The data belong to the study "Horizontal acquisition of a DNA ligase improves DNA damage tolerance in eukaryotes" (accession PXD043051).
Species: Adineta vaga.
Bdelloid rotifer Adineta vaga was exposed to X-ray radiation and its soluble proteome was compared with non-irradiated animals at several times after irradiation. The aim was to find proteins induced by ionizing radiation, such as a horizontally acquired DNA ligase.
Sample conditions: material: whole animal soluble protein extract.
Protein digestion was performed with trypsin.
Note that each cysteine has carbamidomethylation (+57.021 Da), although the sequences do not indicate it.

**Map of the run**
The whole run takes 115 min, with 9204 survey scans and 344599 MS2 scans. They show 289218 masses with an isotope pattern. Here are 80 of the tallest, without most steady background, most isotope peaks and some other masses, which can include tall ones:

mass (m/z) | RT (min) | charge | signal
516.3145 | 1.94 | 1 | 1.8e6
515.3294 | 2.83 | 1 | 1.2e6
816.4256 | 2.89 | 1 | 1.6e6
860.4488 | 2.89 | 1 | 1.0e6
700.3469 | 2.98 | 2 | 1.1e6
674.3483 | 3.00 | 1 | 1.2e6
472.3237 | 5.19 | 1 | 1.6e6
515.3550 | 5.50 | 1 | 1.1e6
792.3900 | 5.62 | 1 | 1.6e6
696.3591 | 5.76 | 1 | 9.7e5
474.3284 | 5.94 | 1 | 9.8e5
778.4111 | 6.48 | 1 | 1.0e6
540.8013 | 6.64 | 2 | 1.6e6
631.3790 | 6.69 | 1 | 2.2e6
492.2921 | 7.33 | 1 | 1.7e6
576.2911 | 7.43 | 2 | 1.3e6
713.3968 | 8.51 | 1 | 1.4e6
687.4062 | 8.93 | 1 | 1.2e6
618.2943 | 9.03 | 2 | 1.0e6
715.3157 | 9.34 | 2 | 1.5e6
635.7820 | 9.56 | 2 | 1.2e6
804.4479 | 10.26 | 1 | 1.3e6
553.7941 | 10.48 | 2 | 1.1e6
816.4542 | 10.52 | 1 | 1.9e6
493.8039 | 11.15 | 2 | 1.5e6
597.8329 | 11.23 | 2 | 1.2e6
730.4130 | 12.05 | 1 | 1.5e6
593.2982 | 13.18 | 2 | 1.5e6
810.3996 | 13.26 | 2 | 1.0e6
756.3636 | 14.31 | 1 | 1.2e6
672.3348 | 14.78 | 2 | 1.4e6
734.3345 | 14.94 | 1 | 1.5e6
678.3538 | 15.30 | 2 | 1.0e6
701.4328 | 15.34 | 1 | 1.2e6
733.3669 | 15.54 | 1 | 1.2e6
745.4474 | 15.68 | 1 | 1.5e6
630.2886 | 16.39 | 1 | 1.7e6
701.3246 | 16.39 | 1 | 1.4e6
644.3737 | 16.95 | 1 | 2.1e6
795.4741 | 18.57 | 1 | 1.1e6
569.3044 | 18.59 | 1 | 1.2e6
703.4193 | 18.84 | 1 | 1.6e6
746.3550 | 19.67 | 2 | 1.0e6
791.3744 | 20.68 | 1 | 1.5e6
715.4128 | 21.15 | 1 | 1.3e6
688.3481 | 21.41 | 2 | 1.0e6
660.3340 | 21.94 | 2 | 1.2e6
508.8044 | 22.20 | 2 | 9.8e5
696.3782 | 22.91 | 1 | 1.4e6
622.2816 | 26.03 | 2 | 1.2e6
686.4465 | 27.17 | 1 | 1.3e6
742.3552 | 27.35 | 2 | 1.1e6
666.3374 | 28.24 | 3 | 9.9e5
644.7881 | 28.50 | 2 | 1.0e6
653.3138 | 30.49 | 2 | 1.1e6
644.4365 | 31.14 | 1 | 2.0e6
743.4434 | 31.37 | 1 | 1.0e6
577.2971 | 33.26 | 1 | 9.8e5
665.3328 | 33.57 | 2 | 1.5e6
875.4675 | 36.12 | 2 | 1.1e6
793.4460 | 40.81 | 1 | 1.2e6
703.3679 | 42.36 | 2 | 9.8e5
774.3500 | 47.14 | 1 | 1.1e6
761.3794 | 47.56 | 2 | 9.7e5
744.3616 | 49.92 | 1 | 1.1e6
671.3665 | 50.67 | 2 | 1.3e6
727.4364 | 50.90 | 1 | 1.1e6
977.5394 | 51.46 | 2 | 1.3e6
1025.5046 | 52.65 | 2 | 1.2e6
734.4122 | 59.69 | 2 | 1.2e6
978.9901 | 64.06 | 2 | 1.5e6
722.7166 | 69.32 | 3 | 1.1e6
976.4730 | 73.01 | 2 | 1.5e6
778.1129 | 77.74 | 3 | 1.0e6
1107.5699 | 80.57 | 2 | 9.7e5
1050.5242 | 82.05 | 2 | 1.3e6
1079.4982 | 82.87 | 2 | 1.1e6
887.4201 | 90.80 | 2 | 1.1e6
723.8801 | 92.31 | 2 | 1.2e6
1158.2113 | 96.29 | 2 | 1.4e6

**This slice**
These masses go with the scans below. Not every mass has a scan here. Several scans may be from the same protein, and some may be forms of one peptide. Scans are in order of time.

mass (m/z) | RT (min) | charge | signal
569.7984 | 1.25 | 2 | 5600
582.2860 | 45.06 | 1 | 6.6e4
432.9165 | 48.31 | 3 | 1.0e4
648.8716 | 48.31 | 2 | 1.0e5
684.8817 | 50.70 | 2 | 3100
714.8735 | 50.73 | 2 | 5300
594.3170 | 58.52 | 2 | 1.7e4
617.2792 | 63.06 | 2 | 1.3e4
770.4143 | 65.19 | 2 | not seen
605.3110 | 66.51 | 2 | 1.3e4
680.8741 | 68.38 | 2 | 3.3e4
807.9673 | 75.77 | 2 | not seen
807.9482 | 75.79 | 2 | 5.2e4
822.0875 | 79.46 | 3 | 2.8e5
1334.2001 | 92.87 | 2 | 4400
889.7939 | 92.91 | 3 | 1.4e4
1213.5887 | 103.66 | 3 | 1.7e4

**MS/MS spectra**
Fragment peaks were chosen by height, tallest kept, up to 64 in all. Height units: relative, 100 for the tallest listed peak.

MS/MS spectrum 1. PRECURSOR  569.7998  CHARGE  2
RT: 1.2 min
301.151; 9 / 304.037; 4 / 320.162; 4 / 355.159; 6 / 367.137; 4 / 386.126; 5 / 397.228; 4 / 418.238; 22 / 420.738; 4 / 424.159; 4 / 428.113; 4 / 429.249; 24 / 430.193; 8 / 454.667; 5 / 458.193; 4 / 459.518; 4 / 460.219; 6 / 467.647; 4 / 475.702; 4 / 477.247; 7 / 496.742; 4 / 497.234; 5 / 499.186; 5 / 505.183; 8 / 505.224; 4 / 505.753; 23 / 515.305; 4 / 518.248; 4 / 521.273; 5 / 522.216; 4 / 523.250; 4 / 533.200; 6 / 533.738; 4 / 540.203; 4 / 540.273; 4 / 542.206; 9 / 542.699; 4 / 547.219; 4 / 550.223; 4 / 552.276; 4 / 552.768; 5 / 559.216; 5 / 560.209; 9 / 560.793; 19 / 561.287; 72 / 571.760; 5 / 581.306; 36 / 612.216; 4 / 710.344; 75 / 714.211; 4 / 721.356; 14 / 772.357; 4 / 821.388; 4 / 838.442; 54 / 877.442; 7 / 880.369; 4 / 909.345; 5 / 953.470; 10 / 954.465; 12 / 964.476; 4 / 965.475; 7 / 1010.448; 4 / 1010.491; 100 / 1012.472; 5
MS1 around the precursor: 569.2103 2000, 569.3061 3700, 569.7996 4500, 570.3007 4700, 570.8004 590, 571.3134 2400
Candidate sequences:
1. KGDKEYGVSR, probability 99%
Annotation: b3 (301.151) | int(YGV) (320.162) | y4 (418.238) | b4 (429.249) | int(GDKE) (430.193) | y9-H2O++ (496.742) | y9-NH3++ (497.234) | y9++ (505.753) | b5-H2O (540.273) | precursor-H2O++ (560.793) | precursor-NH3++ (561.287) | y5 (581.306) | y6 (710.344) | b6 (721.356) | y7 (838.442) | b8 (877.442) | y8 (953.470) | b9 (964.476) | y9 (1010.491)

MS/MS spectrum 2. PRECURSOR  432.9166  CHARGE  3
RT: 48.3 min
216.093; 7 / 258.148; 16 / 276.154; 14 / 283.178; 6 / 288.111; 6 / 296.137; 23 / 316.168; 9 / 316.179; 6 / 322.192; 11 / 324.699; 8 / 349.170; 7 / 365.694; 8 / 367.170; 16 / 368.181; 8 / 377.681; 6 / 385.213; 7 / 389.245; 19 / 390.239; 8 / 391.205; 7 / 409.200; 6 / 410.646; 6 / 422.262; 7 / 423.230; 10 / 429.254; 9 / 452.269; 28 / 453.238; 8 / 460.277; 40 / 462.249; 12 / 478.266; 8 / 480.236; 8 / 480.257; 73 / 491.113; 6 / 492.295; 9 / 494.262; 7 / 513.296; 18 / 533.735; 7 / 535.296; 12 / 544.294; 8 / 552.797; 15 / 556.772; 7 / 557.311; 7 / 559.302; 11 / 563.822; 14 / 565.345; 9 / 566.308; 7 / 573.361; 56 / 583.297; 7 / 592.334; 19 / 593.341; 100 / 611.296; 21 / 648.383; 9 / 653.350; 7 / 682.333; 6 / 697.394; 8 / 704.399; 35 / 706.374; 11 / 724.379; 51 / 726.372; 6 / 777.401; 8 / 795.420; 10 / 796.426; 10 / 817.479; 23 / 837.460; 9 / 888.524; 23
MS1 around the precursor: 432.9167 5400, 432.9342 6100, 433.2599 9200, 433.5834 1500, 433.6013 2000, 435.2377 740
Candidate sequences:
1. LGTHALMLALEK, probability 99%
Annotation: y2-H2O (258.148) | y2 (276.154) | int(GTH) (296.137) | int(ALM) (316.168) | int(GTHA) (367.170) | y3 (389.245) | b4-H2O (391.205) | int(ALML) (429.254) | y4 (460.277) | b5-H2O (462.249) | b5 (480.257) | y9++ (513.296) | y10++ (563.822) | a6 (565.345) | y5 (573.361) | y11++ (592.334) | b6 (593.341) | y6 (704.399) | b7-H2O (706.374) | b7 (724.379) | y7 (817.479) | b8 (837.460) | y8 (888.524)

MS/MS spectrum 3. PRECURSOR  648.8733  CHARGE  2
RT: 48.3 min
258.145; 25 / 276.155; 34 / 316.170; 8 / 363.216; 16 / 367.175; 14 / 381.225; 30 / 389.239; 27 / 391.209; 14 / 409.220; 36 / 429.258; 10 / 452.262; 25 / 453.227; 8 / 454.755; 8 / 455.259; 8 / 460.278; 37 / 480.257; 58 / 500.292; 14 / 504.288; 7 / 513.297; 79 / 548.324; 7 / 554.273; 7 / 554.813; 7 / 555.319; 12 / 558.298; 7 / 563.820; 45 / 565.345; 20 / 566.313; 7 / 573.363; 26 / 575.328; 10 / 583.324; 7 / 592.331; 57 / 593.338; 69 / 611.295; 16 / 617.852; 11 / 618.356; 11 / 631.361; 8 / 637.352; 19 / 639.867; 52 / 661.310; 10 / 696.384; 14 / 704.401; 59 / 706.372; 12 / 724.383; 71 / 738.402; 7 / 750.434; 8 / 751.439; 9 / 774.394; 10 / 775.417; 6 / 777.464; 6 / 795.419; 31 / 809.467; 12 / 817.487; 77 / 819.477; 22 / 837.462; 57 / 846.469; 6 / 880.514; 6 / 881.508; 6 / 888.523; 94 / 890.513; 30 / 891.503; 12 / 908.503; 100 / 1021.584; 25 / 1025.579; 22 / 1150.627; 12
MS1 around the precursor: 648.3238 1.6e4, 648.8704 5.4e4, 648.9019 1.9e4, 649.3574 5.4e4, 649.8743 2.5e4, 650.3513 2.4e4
Same neutral mass as scan 2, at another charge and at about the same time. Shared peaks include scan 2's y4, y5, y6, y7, y8, y9++, y10++ and y11++.
Candidate sequences:
1. LGTHALMLALEK, probability 99%
Annotation: y2-H2O (258.145) | y2 (276.155) | int(ALM) (316.170) | int(GTHA) (367.175) | a4 (381.225) | y3 (389.239) | b4-H2O (391.209) | b4 (409.220) | a5 (452.262) | int(HALM) (453.227) | b9++ (454.755) | b9++ 13C (455.259) | y4 (460.278) | b5 (480.257) | y9-H2O++ (504.288) | y9++ (513.297) | y10-H2O++ (554.813) | y10++ (563.820) | a6 (565.345) | y5 (573.363) | b6-H2O (575.328) | y11-H2O++ (583.324) | y11++ (592.331) | b6 (593.338) | precursor-H2O++ (639.867) | a7 (696.384) | y6 (704.401) | b7-H2O (706.372) | b7 (724.383) | a8 (809.467) | y7 (817.487) | b8 (837.462) | y8 (888.523) | b9 (908.503) | b10 (1021.584) | y9 (1025.579) | b11 (1150.627)

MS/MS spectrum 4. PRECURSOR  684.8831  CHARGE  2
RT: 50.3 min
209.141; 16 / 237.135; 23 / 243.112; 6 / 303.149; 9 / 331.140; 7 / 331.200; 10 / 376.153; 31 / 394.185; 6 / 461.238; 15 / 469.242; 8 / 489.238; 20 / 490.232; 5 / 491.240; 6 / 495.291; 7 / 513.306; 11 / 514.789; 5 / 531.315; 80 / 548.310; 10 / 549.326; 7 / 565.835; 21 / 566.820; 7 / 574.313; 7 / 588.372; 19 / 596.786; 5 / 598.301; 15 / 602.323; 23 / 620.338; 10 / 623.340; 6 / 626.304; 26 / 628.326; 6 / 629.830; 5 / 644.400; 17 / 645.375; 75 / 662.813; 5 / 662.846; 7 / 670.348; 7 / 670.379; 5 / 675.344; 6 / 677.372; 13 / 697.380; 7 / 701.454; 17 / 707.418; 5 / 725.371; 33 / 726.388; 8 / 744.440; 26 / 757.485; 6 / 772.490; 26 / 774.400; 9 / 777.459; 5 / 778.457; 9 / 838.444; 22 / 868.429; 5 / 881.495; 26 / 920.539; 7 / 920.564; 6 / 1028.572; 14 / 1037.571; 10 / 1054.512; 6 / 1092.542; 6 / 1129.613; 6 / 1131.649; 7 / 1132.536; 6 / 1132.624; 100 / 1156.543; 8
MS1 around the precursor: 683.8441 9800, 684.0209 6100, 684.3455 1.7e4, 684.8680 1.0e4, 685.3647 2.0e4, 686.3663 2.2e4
Candidate sequences:
1. HVPDYLIPSSLK, probability 90%
Annotation: a2 (209.141) | b2 (237.135) | int(PDY) (376.153) | int(PDYL) (489.238) | y5-H2O (513.306) | y5 (531.315) | y10++ (566.820) | int(PDYLI) (602.323) | y6 (644.400) | b6 (725.371) | y7 (757.485) | b7 (838.444) | y8 (920.539) | y10 (1132.624)

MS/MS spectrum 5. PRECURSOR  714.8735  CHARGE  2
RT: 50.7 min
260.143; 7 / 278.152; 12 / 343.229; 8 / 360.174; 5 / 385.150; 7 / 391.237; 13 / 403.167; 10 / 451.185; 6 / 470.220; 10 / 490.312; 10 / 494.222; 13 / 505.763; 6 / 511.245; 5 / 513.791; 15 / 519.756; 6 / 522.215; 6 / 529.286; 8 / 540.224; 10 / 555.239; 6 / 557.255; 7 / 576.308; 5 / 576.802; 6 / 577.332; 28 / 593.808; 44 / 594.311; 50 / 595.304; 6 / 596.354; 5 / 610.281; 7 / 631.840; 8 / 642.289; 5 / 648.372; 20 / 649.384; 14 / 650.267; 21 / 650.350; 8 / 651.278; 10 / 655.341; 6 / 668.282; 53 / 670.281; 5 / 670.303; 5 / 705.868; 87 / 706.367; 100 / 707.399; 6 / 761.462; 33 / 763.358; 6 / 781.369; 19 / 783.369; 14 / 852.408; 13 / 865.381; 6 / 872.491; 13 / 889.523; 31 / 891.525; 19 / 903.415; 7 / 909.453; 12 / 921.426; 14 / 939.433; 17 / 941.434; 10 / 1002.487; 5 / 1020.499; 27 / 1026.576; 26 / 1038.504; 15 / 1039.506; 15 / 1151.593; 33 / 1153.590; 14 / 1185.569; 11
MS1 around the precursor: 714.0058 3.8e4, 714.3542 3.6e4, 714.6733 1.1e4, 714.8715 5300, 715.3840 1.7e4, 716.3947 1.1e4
Candidate sequences:
1. ELCHQIASVLMK, probability 99%
Annotation: y2-H2O (260.143) | y2 (278.152) | b3-H2O (385.150) | y3 (391.237) | b3 (403.167) | b8++ (470.220) | y4 (490.312) | b9-NH3++ (511.245) | y9++ (513.791) | b9++ (519.756) | b4-H2O (522.215) | b4 (540.224) | b10++ (576.308) | y5 (577.332) | y10++ (593.808) | y10++ 13C (594.311) | y6 (648.372) | b5-H2O (650.267) | y11++ (650.350) | b5 (668.282) | precursor-H2O++ (705.868) | precursor-NH3++ (706.367) | y7 (761.462) | b6-H2O (763.358) | b6 (781.369) | b7 (852.408) | y8-NH3 (872.491) | y8 (889.523) | b8-H2O (921.426) | b8 (939.433) | b9-H2O (1020.499) | y9 (1026.576) | b9 (1038.504) | b9 13C (1039.506) | b10 (1151.593)

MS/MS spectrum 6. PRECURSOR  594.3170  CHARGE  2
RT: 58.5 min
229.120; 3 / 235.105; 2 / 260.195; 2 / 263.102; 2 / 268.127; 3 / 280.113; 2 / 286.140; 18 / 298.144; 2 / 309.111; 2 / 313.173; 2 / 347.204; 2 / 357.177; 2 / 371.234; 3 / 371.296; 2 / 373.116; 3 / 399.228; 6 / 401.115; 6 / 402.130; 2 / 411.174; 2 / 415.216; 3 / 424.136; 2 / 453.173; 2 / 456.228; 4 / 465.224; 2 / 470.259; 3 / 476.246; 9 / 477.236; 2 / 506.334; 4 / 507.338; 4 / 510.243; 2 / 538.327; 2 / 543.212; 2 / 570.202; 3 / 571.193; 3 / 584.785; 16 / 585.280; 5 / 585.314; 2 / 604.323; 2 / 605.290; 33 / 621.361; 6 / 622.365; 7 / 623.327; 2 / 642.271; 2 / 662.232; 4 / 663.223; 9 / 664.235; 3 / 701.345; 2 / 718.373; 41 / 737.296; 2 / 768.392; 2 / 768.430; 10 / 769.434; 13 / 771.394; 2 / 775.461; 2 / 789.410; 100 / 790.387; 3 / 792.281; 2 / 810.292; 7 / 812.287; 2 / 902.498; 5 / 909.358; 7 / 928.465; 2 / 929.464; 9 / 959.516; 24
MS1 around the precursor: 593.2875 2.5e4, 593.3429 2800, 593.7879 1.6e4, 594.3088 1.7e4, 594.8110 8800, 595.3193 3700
Candidate sequences:
1. DLGIALEEASR[Methyl], probability 50%
2. DLGIALEE[Methyl]ASR, probability 35%
3. anything else, probability 15%
Too few site-determining ions to place the modification firmly.
Annotation, taking the likeliest candidate: b2 (229.120) | b3-H2O (268.127) | b3 (286.140) | y3 (347.204) | b4 (399.228) | b5 (470.259) | y4 (476.246) | precursor-H2O++ (585.314) | y5 (605.290) | y6-NH3 (701.345) | y6 (718.373) | y7-H2O (771.394) | y7 (789.410) | y8 (902.498) | y9 (959.516)

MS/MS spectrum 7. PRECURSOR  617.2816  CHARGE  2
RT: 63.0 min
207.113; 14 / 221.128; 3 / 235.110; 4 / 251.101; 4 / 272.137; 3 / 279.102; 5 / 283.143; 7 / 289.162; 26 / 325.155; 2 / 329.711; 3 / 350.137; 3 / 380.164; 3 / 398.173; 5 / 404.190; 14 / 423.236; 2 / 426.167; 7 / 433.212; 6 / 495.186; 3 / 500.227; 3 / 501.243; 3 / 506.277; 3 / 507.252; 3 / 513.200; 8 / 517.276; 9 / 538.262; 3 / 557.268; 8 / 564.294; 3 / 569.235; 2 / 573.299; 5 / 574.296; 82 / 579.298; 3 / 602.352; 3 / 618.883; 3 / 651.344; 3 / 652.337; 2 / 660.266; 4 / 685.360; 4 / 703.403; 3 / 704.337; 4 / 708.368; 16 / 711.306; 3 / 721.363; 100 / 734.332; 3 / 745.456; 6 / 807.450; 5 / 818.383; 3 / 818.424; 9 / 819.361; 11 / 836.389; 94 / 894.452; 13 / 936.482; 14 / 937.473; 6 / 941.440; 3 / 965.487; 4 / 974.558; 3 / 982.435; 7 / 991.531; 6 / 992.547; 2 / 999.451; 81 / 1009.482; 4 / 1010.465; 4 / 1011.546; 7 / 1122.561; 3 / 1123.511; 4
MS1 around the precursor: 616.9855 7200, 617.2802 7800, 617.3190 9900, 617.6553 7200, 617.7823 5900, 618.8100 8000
Candidate sequences:
1. SFYDFGLDNR, probability 99%
Annotation: a2 (207.113) | b2 (235.110) | y2-NH3 (272.137) | y2 (289.162) | b3-H2O (380.164) | b3 (398.173) | y3 (404.190) | int(FYD) (426.167) | int(DFGL) (433.212) | b4-H2O (495.186) | y8++ (500.227) | b4 (513.200) | y4 (517.276) | y5-NH3 (557.268) | y5 (574.296) | b5 (660.266) | y6-NH3 (704.337) | y6 (721.363) | y7-H2O (818.383) | y7-NH3 (819.361) | y7 (836.389) | y8-NH3 (982.435) | y8 (999.451)

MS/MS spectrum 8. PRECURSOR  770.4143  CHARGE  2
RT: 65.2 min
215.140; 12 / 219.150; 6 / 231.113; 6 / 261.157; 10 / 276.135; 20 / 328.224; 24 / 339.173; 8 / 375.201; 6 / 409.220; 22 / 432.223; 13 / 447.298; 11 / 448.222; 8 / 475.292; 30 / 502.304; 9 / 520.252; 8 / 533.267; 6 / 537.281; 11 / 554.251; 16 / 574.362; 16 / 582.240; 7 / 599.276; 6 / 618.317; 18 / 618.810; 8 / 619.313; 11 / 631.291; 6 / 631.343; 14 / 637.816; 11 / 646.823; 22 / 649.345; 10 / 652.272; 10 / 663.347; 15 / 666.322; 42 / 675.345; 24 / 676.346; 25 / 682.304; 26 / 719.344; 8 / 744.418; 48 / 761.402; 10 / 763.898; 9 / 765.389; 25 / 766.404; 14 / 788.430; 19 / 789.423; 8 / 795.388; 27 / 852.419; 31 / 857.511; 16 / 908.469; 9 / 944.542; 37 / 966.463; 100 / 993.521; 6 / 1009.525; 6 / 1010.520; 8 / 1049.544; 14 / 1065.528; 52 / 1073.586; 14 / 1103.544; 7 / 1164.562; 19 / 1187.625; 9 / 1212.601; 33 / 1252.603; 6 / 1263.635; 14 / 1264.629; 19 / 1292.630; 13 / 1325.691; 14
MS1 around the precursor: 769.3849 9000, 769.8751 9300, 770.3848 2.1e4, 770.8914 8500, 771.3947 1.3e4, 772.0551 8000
Candidate sequences:
1. TILFVNSVEQAYR, probability 99%
Annotation: b2 (215.140) | b3 (328.224) | y3 (409.220) | a4 (447.298) | int(FVNS) (448.222) | b4 (475.292) | y4-NH3 (520.252) | y9++ (533.267) | y4 (537.281) | b5 (574.362) | y11++ (663.347) | y5 (666.322) | precursor-H2O++ (761.402) | y6 (765.389) | y7 (852.419) | y8 (966.463) | y9 (1065.528) | y10 (1212.601) | y11 (1325.691)

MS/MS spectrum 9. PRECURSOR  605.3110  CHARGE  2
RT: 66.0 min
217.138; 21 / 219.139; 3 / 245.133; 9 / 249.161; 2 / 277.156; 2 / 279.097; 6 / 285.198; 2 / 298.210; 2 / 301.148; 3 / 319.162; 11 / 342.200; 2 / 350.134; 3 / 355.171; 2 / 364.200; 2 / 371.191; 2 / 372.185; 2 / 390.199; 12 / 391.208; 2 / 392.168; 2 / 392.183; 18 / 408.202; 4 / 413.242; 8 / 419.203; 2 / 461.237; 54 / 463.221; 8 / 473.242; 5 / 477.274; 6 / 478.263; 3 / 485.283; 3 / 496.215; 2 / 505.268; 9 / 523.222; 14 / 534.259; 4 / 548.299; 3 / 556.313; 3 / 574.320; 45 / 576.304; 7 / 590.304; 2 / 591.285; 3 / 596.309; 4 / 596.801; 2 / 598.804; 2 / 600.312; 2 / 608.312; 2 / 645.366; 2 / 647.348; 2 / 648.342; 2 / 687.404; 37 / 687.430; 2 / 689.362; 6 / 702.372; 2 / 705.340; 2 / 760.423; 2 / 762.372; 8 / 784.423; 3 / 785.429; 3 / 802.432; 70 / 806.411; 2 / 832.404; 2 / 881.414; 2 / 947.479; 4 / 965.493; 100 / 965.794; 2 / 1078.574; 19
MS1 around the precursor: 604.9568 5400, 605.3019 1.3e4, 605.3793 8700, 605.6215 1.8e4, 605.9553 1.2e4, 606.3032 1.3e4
Candidate sequences:
1. MLYDILAADGK, probability 99%
Annotation: a2 (217.138) | b2 (245.133) | int(LY-CO) (249.161) | int(LY) (277.156) | int(YD) (279.097) | y3-H2O (301.148) | y3 (319.162) | int(DIL) (342.200) | int(LAAD) (371.191) | y4-H2O (372.185) | y4 (390.199) | int(LYD) (392.183) | int(DILA) (413.242) | y5 (461.237) | int(LYDI) (505.268) | b4 (523.222) | y6-H2O (556.313) | y6 (574.320) | precursor-H2O++ (596.309) | precursor-NH3++ (596.801) | y7 (687.404) | y8-H2O (784.423) | y8 (802.432) | y9-H2O (947.479) | y9 (965.493) | y10 (1078.574)

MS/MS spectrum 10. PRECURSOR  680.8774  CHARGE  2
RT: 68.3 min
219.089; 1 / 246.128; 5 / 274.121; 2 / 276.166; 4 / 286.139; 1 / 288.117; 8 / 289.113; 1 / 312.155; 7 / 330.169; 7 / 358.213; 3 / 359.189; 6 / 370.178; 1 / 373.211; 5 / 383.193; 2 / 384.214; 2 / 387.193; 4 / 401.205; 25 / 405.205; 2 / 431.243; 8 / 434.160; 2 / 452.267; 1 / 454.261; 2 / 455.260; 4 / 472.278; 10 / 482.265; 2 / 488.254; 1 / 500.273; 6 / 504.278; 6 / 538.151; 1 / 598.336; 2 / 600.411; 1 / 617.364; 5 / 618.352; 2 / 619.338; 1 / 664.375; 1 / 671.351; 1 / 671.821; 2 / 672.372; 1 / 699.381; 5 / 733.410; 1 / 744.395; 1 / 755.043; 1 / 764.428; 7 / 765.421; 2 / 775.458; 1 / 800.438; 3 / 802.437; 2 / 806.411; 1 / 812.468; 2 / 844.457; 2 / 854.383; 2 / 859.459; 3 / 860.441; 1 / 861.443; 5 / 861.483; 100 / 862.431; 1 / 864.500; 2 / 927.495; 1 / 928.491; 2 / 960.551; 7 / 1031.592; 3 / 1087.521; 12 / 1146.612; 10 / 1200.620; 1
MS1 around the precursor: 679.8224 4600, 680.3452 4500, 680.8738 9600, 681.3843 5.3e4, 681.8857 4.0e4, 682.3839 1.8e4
Candidate sequences:
1. LTDAVPFLVETR, probability 75%
2. anything else, probability 25%
Annotation: y2 (276.166) | int(DAV) (286.139) | int(TDA) (288.117) | b3-H2O (312.155) | b3 (330.169) | int(PFL) (358.213) | a4 (373.211) | b4-H2O (383.193) | y3-H2O (387.193) | b4 (401.205) | y3 (405.205) | y7++ (431.243) | a5 (472.278) | b5-H2O (482.265) | b5 (500.273) | y4 (504.278) | y5 (617.364) | precursor-NH3++ (672.372) | b7 (744.395) | y6 (764.428) | y7-NH3 (844.457) | y7 (861.483) | y8 (960.551) | y9 (1031.592) | y10 (1146.612)

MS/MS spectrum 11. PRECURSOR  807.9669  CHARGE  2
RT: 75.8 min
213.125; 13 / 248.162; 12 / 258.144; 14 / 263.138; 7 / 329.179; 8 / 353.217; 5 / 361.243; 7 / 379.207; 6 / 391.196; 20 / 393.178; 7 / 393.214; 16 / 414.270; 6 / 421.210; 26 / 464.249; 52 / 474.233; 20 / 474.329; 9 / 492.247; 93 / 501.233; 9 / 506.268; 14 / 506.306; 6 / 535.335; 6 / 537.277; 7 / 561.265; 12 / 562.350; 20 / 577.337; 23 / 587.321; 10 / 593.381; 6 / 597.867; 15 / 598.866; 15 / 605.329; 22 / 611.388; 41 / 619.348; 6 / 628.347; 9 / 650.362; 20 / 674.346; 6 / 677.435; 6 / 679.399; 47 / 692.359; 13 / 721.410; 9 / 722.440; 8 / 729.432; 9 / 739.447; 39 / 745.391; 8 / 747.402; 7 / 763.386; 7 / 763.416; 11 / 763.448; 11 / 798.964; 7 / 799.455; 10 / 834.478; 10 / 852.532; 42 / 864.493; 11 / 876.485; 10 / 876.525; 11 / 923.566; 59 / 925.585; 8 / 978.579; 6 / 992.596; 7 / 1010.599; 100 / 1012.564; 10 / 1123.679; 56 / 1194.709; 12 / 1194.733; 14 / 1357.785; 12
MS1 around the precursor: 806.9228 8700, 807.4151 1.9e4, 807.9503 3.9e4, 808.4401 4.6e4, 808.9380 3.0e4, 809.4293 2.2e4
Candidate sequences: none found

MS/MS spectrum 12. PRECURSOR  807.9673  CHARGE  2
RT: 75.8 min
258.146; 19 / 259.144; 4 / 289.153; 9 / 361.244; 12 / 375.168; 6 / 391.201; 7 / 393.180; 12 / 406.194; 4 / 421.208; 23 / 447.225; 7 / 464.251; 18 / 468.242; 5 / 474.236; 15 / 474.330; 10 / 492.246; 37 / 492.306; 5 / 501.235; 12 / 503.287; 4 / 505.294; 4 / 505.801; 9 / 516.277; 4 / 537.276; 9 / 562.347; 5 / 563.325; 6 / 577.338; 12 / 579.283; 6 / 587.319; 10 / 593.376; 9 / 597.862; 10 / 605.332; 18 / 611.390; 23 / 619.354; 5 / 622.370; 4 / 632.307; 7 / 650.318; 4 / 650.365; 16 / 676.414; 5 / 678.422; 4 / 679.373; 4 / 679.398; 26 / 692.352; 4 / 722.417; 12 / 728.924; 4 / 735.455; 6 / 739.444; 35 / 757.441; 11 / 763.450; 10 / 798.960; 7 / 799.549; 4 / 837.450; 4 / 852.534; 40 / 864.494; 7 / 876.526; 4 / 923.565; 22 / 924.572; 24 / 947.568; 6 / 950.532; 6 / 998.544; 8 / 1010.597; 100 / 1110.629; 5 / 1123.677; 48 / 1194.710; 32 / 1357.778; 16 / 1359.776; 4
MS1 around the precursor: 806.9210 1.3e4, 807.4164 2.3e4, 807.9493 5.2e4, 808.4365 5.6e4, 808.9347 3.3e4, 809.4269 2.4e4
Candidate sequences: none found

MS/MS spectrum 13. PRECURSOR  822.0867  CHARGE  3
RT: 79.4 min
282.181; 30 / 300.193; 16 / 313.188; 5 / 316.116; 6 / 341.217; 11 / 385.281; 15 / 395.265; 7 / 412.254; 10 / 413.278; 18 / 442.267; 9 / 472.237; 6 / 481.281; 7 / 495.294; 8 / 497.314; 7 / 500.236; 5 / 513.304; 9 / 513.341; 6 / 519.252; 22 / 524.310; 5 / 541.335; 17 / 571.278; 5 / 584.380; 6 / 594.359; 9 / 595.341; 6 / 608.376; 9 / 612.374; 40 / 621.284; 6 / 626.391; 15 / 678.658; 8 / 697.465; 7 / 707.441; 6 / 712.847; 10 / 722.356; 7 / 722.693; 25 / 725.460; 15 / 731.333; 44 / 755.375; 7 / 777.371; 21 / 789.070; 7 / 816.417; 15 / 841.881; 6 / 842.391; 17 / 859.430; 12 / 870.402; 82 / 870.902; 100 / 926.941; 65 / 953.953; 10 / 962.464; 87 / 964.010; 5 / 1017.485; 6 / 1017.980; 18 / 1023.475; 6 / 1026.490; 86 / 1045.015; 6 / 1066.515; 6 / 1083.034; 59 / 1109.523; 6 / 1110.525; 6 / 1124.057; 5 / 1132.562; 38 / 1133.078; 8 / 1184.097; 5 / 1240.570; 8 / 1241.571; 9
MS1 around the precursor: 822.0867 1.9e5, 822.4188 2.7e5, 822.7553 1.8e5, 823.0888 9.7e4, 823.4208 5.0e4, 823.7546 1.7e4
Candidate sequences: not identified

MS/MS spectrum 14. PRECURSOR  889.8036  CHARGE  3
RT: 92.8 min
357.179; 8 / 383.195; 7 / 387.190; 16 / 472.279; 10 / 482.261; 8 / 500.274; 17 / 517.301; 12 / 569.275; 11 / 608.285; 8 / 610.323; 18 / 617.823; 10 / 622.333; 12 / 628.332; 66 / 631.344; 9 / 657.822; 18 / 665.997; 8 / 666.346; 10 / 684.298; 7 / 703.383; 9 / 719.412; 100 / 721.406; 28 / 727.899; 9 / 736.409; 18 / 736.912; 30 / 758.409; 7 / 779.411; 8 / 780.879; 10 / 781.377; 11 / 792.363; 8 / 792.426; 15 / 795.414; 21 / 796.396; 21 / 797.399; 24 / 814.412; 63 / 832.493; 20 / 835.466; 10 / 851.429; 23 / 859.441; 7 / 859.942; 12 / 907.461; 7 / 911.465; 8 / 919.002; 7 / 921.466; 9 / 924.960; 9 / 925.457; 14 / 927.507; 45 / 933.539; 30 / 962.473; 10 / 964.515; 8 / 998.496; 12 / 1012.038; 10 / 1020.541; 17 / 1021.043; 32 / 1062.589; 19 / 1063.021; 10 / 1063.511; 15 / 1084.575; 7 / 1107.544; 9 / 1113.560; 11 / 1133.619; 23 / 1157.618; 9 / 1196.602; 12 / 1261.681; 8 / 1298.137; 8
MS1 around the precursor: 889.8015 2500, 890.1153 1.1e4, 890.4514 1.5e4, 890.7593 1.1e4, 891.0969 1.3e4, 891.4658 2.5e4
Candidate sequences:
1. SIADLQWPSPTPIQAETIPYALAGK, probability 99%
Annotation: int(DLQ) (357.179) | int(PSPT) (383.195) | b4 (387.190) | a5 (472.279) | b5-H2O (482.261) | b5 (500.274) | b6-H2O (610.323) | y12-H2O++ (622.333) | b6 (628.332) | y12++ (631.344) | y7 (719.412) | y14-NH3++ (727.899) | y14++ (736.409) | y14++ 13C (736.912) | b7-H2O (796.396) | b7 (814.412) | y8 (832.493) | y16++ (835.466) | b8 (911.465) | y18-NH3++ (919.002) | y18++ (927.507) | y9 (933.539) | b9 (998.496) | y19-NH3++ (1012.038) | y19++ (1020.541) | y19++ 13C (1021.043) | y10 (1062.589) | y20++ (1084.575) | y11 (1133.619) | b11 (1196.602) | y12 (1261.681)

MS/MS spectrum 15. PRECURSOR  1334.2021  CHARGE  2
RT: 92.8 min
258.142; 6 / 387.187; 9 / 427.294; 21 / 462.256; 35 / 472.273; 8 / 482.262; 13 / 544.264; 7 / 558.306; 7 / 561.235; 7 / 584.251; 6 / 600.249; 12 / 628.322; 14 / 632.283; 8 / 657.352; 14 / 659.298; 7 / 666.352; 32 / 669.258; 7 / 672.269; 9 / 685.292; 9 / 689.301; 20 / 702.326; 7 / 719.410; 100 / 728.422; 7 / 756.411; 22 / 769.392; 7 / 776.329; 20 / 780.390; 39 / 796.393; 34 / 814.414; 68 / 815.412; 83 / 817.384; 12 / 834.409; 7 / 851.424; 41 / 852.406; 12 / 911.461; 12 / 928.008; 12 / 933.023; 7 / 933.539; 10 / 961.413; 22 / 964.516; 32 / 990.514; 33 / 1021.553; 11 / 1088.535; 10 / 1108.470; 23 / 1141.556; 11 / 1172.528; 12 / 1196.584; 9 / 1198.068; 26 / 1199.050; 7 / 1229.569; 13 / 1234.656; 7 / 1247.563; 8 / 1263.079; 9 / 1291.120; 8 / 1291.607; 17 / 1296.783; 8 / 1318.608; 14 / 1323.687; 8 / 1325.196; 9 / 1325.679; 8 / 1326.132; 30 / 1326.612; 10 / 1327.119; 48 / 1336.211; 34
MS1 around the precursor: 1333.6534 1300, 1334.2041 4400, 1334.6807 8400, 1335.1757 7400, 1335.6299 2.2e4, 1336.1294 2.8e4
The same neutral mass as scan 14, in a different charge state and at about the same time. The peaks in common include that scan's b4, b6, b7, b8, b11, y7 and y9.
Candidate sequences:
1. SIADLQWPSPTPIQAETIPYALAGK, probability 90%
Annotation: y3-NH3 (258.142) | b4 (387.187) | b5-H2O (482.262) | b6 (628.322) | y7 (719.410) | b7-H2O (796.393) | b7 (814.414) | b8 (911.461) | y9 (933.539) | b11 (1196.584) | precursor-H2O++ (1325.196) | precursor-NH3++ (1325.679)

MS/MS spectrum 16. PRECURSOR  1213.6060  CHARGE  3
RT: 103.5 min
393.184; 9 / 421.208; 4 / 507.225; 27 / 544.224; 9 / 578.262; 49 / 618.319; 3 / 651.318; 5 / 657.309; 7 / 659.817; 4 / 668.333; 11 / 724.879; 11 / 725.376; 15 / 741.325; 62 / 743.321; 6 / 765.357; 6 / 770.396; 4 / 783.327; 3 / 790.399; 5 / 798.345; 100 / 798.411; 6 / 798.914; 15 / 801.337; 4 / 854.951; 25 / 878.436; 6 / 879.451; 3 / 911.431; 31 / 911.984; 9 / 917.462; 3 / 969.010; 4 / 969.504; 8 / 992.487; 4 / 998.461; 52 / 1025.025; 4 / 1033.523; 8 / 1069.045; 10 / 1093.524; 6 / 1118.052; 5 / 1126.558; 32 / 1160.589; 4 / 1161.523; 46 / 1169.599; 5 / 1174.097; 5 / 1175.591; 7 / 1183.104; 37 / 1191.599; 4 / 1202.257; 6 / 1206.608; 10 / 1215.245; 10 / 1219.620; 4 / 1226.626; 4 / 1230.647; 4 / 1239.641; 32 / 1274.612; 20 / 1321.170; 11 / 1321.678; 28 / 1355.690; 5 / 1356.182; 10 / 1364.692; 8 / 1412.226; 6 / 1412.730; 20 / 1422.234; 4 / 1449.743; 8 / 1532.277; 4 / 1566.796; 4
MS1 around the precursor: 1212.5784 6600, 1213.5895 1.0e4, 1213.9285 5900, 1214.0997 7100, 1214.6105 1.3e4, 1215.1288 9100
Candidate sequences:
1. DHTSPLNLNTLELFILDEADILYSLGYANDMK, probability 99%
Annotation: y3 (393.184) | int(YSLG) (421.208) | y4 (507.225) | y5 (578.262) | b6 (651.318) | b12-NH3++ (659.817) | b12++ (668.333) | b13++ (724.879) | b13++ 13C (725.376) | y6 (741.325) | b7 (765.357) | y7 (798.345) | b14++ (798.411) | b15++ (854.951) | b8 (878.436) | y8 (911.431) | b17++ (969.010) | b17++ 13C (969.504) | b9 (992.487) | y9 (998.461) | b18-NH3++ (1025.025) | b18++ (1033.523) | b19++ (1069.045) | b10 (1093.524) | b20-NH3++ (1118.052) | b20++ (1126.558) | y10 (1161.523) | b21-H2O++ (1174.097) | b21++ (1183.104) | b11 (1206.608) | b22-H2O++ (1230.647) | b22++ (1239.641) | y11 (1274.612) | b23++ (1321.170) | b23++ 13C (1321.678) | b24-H2O++ (1355.690) | b24-NH3++ (1356.182) | b24++ (1364.692) | b25-H2O++ (1412.226) | b25-NH3++ (1412.730) | b26++ (1449.743) | b28++ (1566.796)

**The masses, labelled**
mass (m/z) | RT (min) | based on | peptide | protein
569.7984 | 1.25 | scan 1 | KGDKEYGVSR | RNA helicase (A0A814JKT0)
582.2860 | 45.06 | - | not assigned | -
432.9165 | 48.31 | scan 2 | LGTHALMLALEK | Uncharacterized protein (A0A815F003)
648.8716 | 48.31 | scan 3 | LGTHALMLALEK | Uncharacterized protein (A0A815F003)
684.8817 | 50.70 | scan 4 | HVPDYLIPSSLK | RNA helicase (A0A814JKT0)
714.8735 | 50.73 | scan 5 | ELCHQIASVLMK | RNA helicase (A0A814JKT0)
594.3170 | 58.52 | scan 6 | DLGIALEEASR[Methyl] (site uncertain) | Uncharacterized protein (A0A815F003)
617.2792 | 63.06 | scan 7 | SFYDFGLDNR | RNA helicase (A0A814JKT0)
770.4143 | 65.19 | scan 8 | TILFVNSVEQAYR | RNA helicase (A0A814JKT0)
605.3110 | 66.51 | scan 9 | MLYDILAADGK | Uncharacterized protein (A0A815F003)
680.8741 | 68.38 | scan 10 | LTDAVPFLVETR (uncertain) | -
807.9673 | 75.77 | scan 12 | not assigned | -
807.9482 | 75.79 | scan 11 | not assigned | -
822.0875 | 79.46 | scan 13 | not assigned | -
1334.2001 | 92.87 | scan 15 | SIADLQWPSPTPIQAETIPYALAGK | RNA helicase (A0A814JKT0)
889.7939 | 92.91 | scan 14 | SIADLQWPSPTPIQAETIPYALAGK | RNA helicase (A0A814JKT0)
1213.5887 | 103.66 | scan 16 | DHTSPLNLNTLELFILDEADILYSLGYANDMK | RNA helicase (A0A814JKT0)

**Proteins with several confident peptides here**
- Scans 1, 4, 5, 7, 8, 14, 15 and 16: 7 peptides of RNA helicase (XAT740_LOCUS15242, A0A814JKT0, Adineta ricciae). These scans cover residues 29-38, 42-66, 111-122, 173-204, 289-301, 380-389 and 533-544 of its 601 residues.
- Scans 2, 3, 6 and 9: 3 peptides of Uncharacterized protein (EDS130_LOCUS740, A0A815F003, Adineta ricciae). These scans cover residues 251-261, 274-284 and 287-298 of its 312 residues.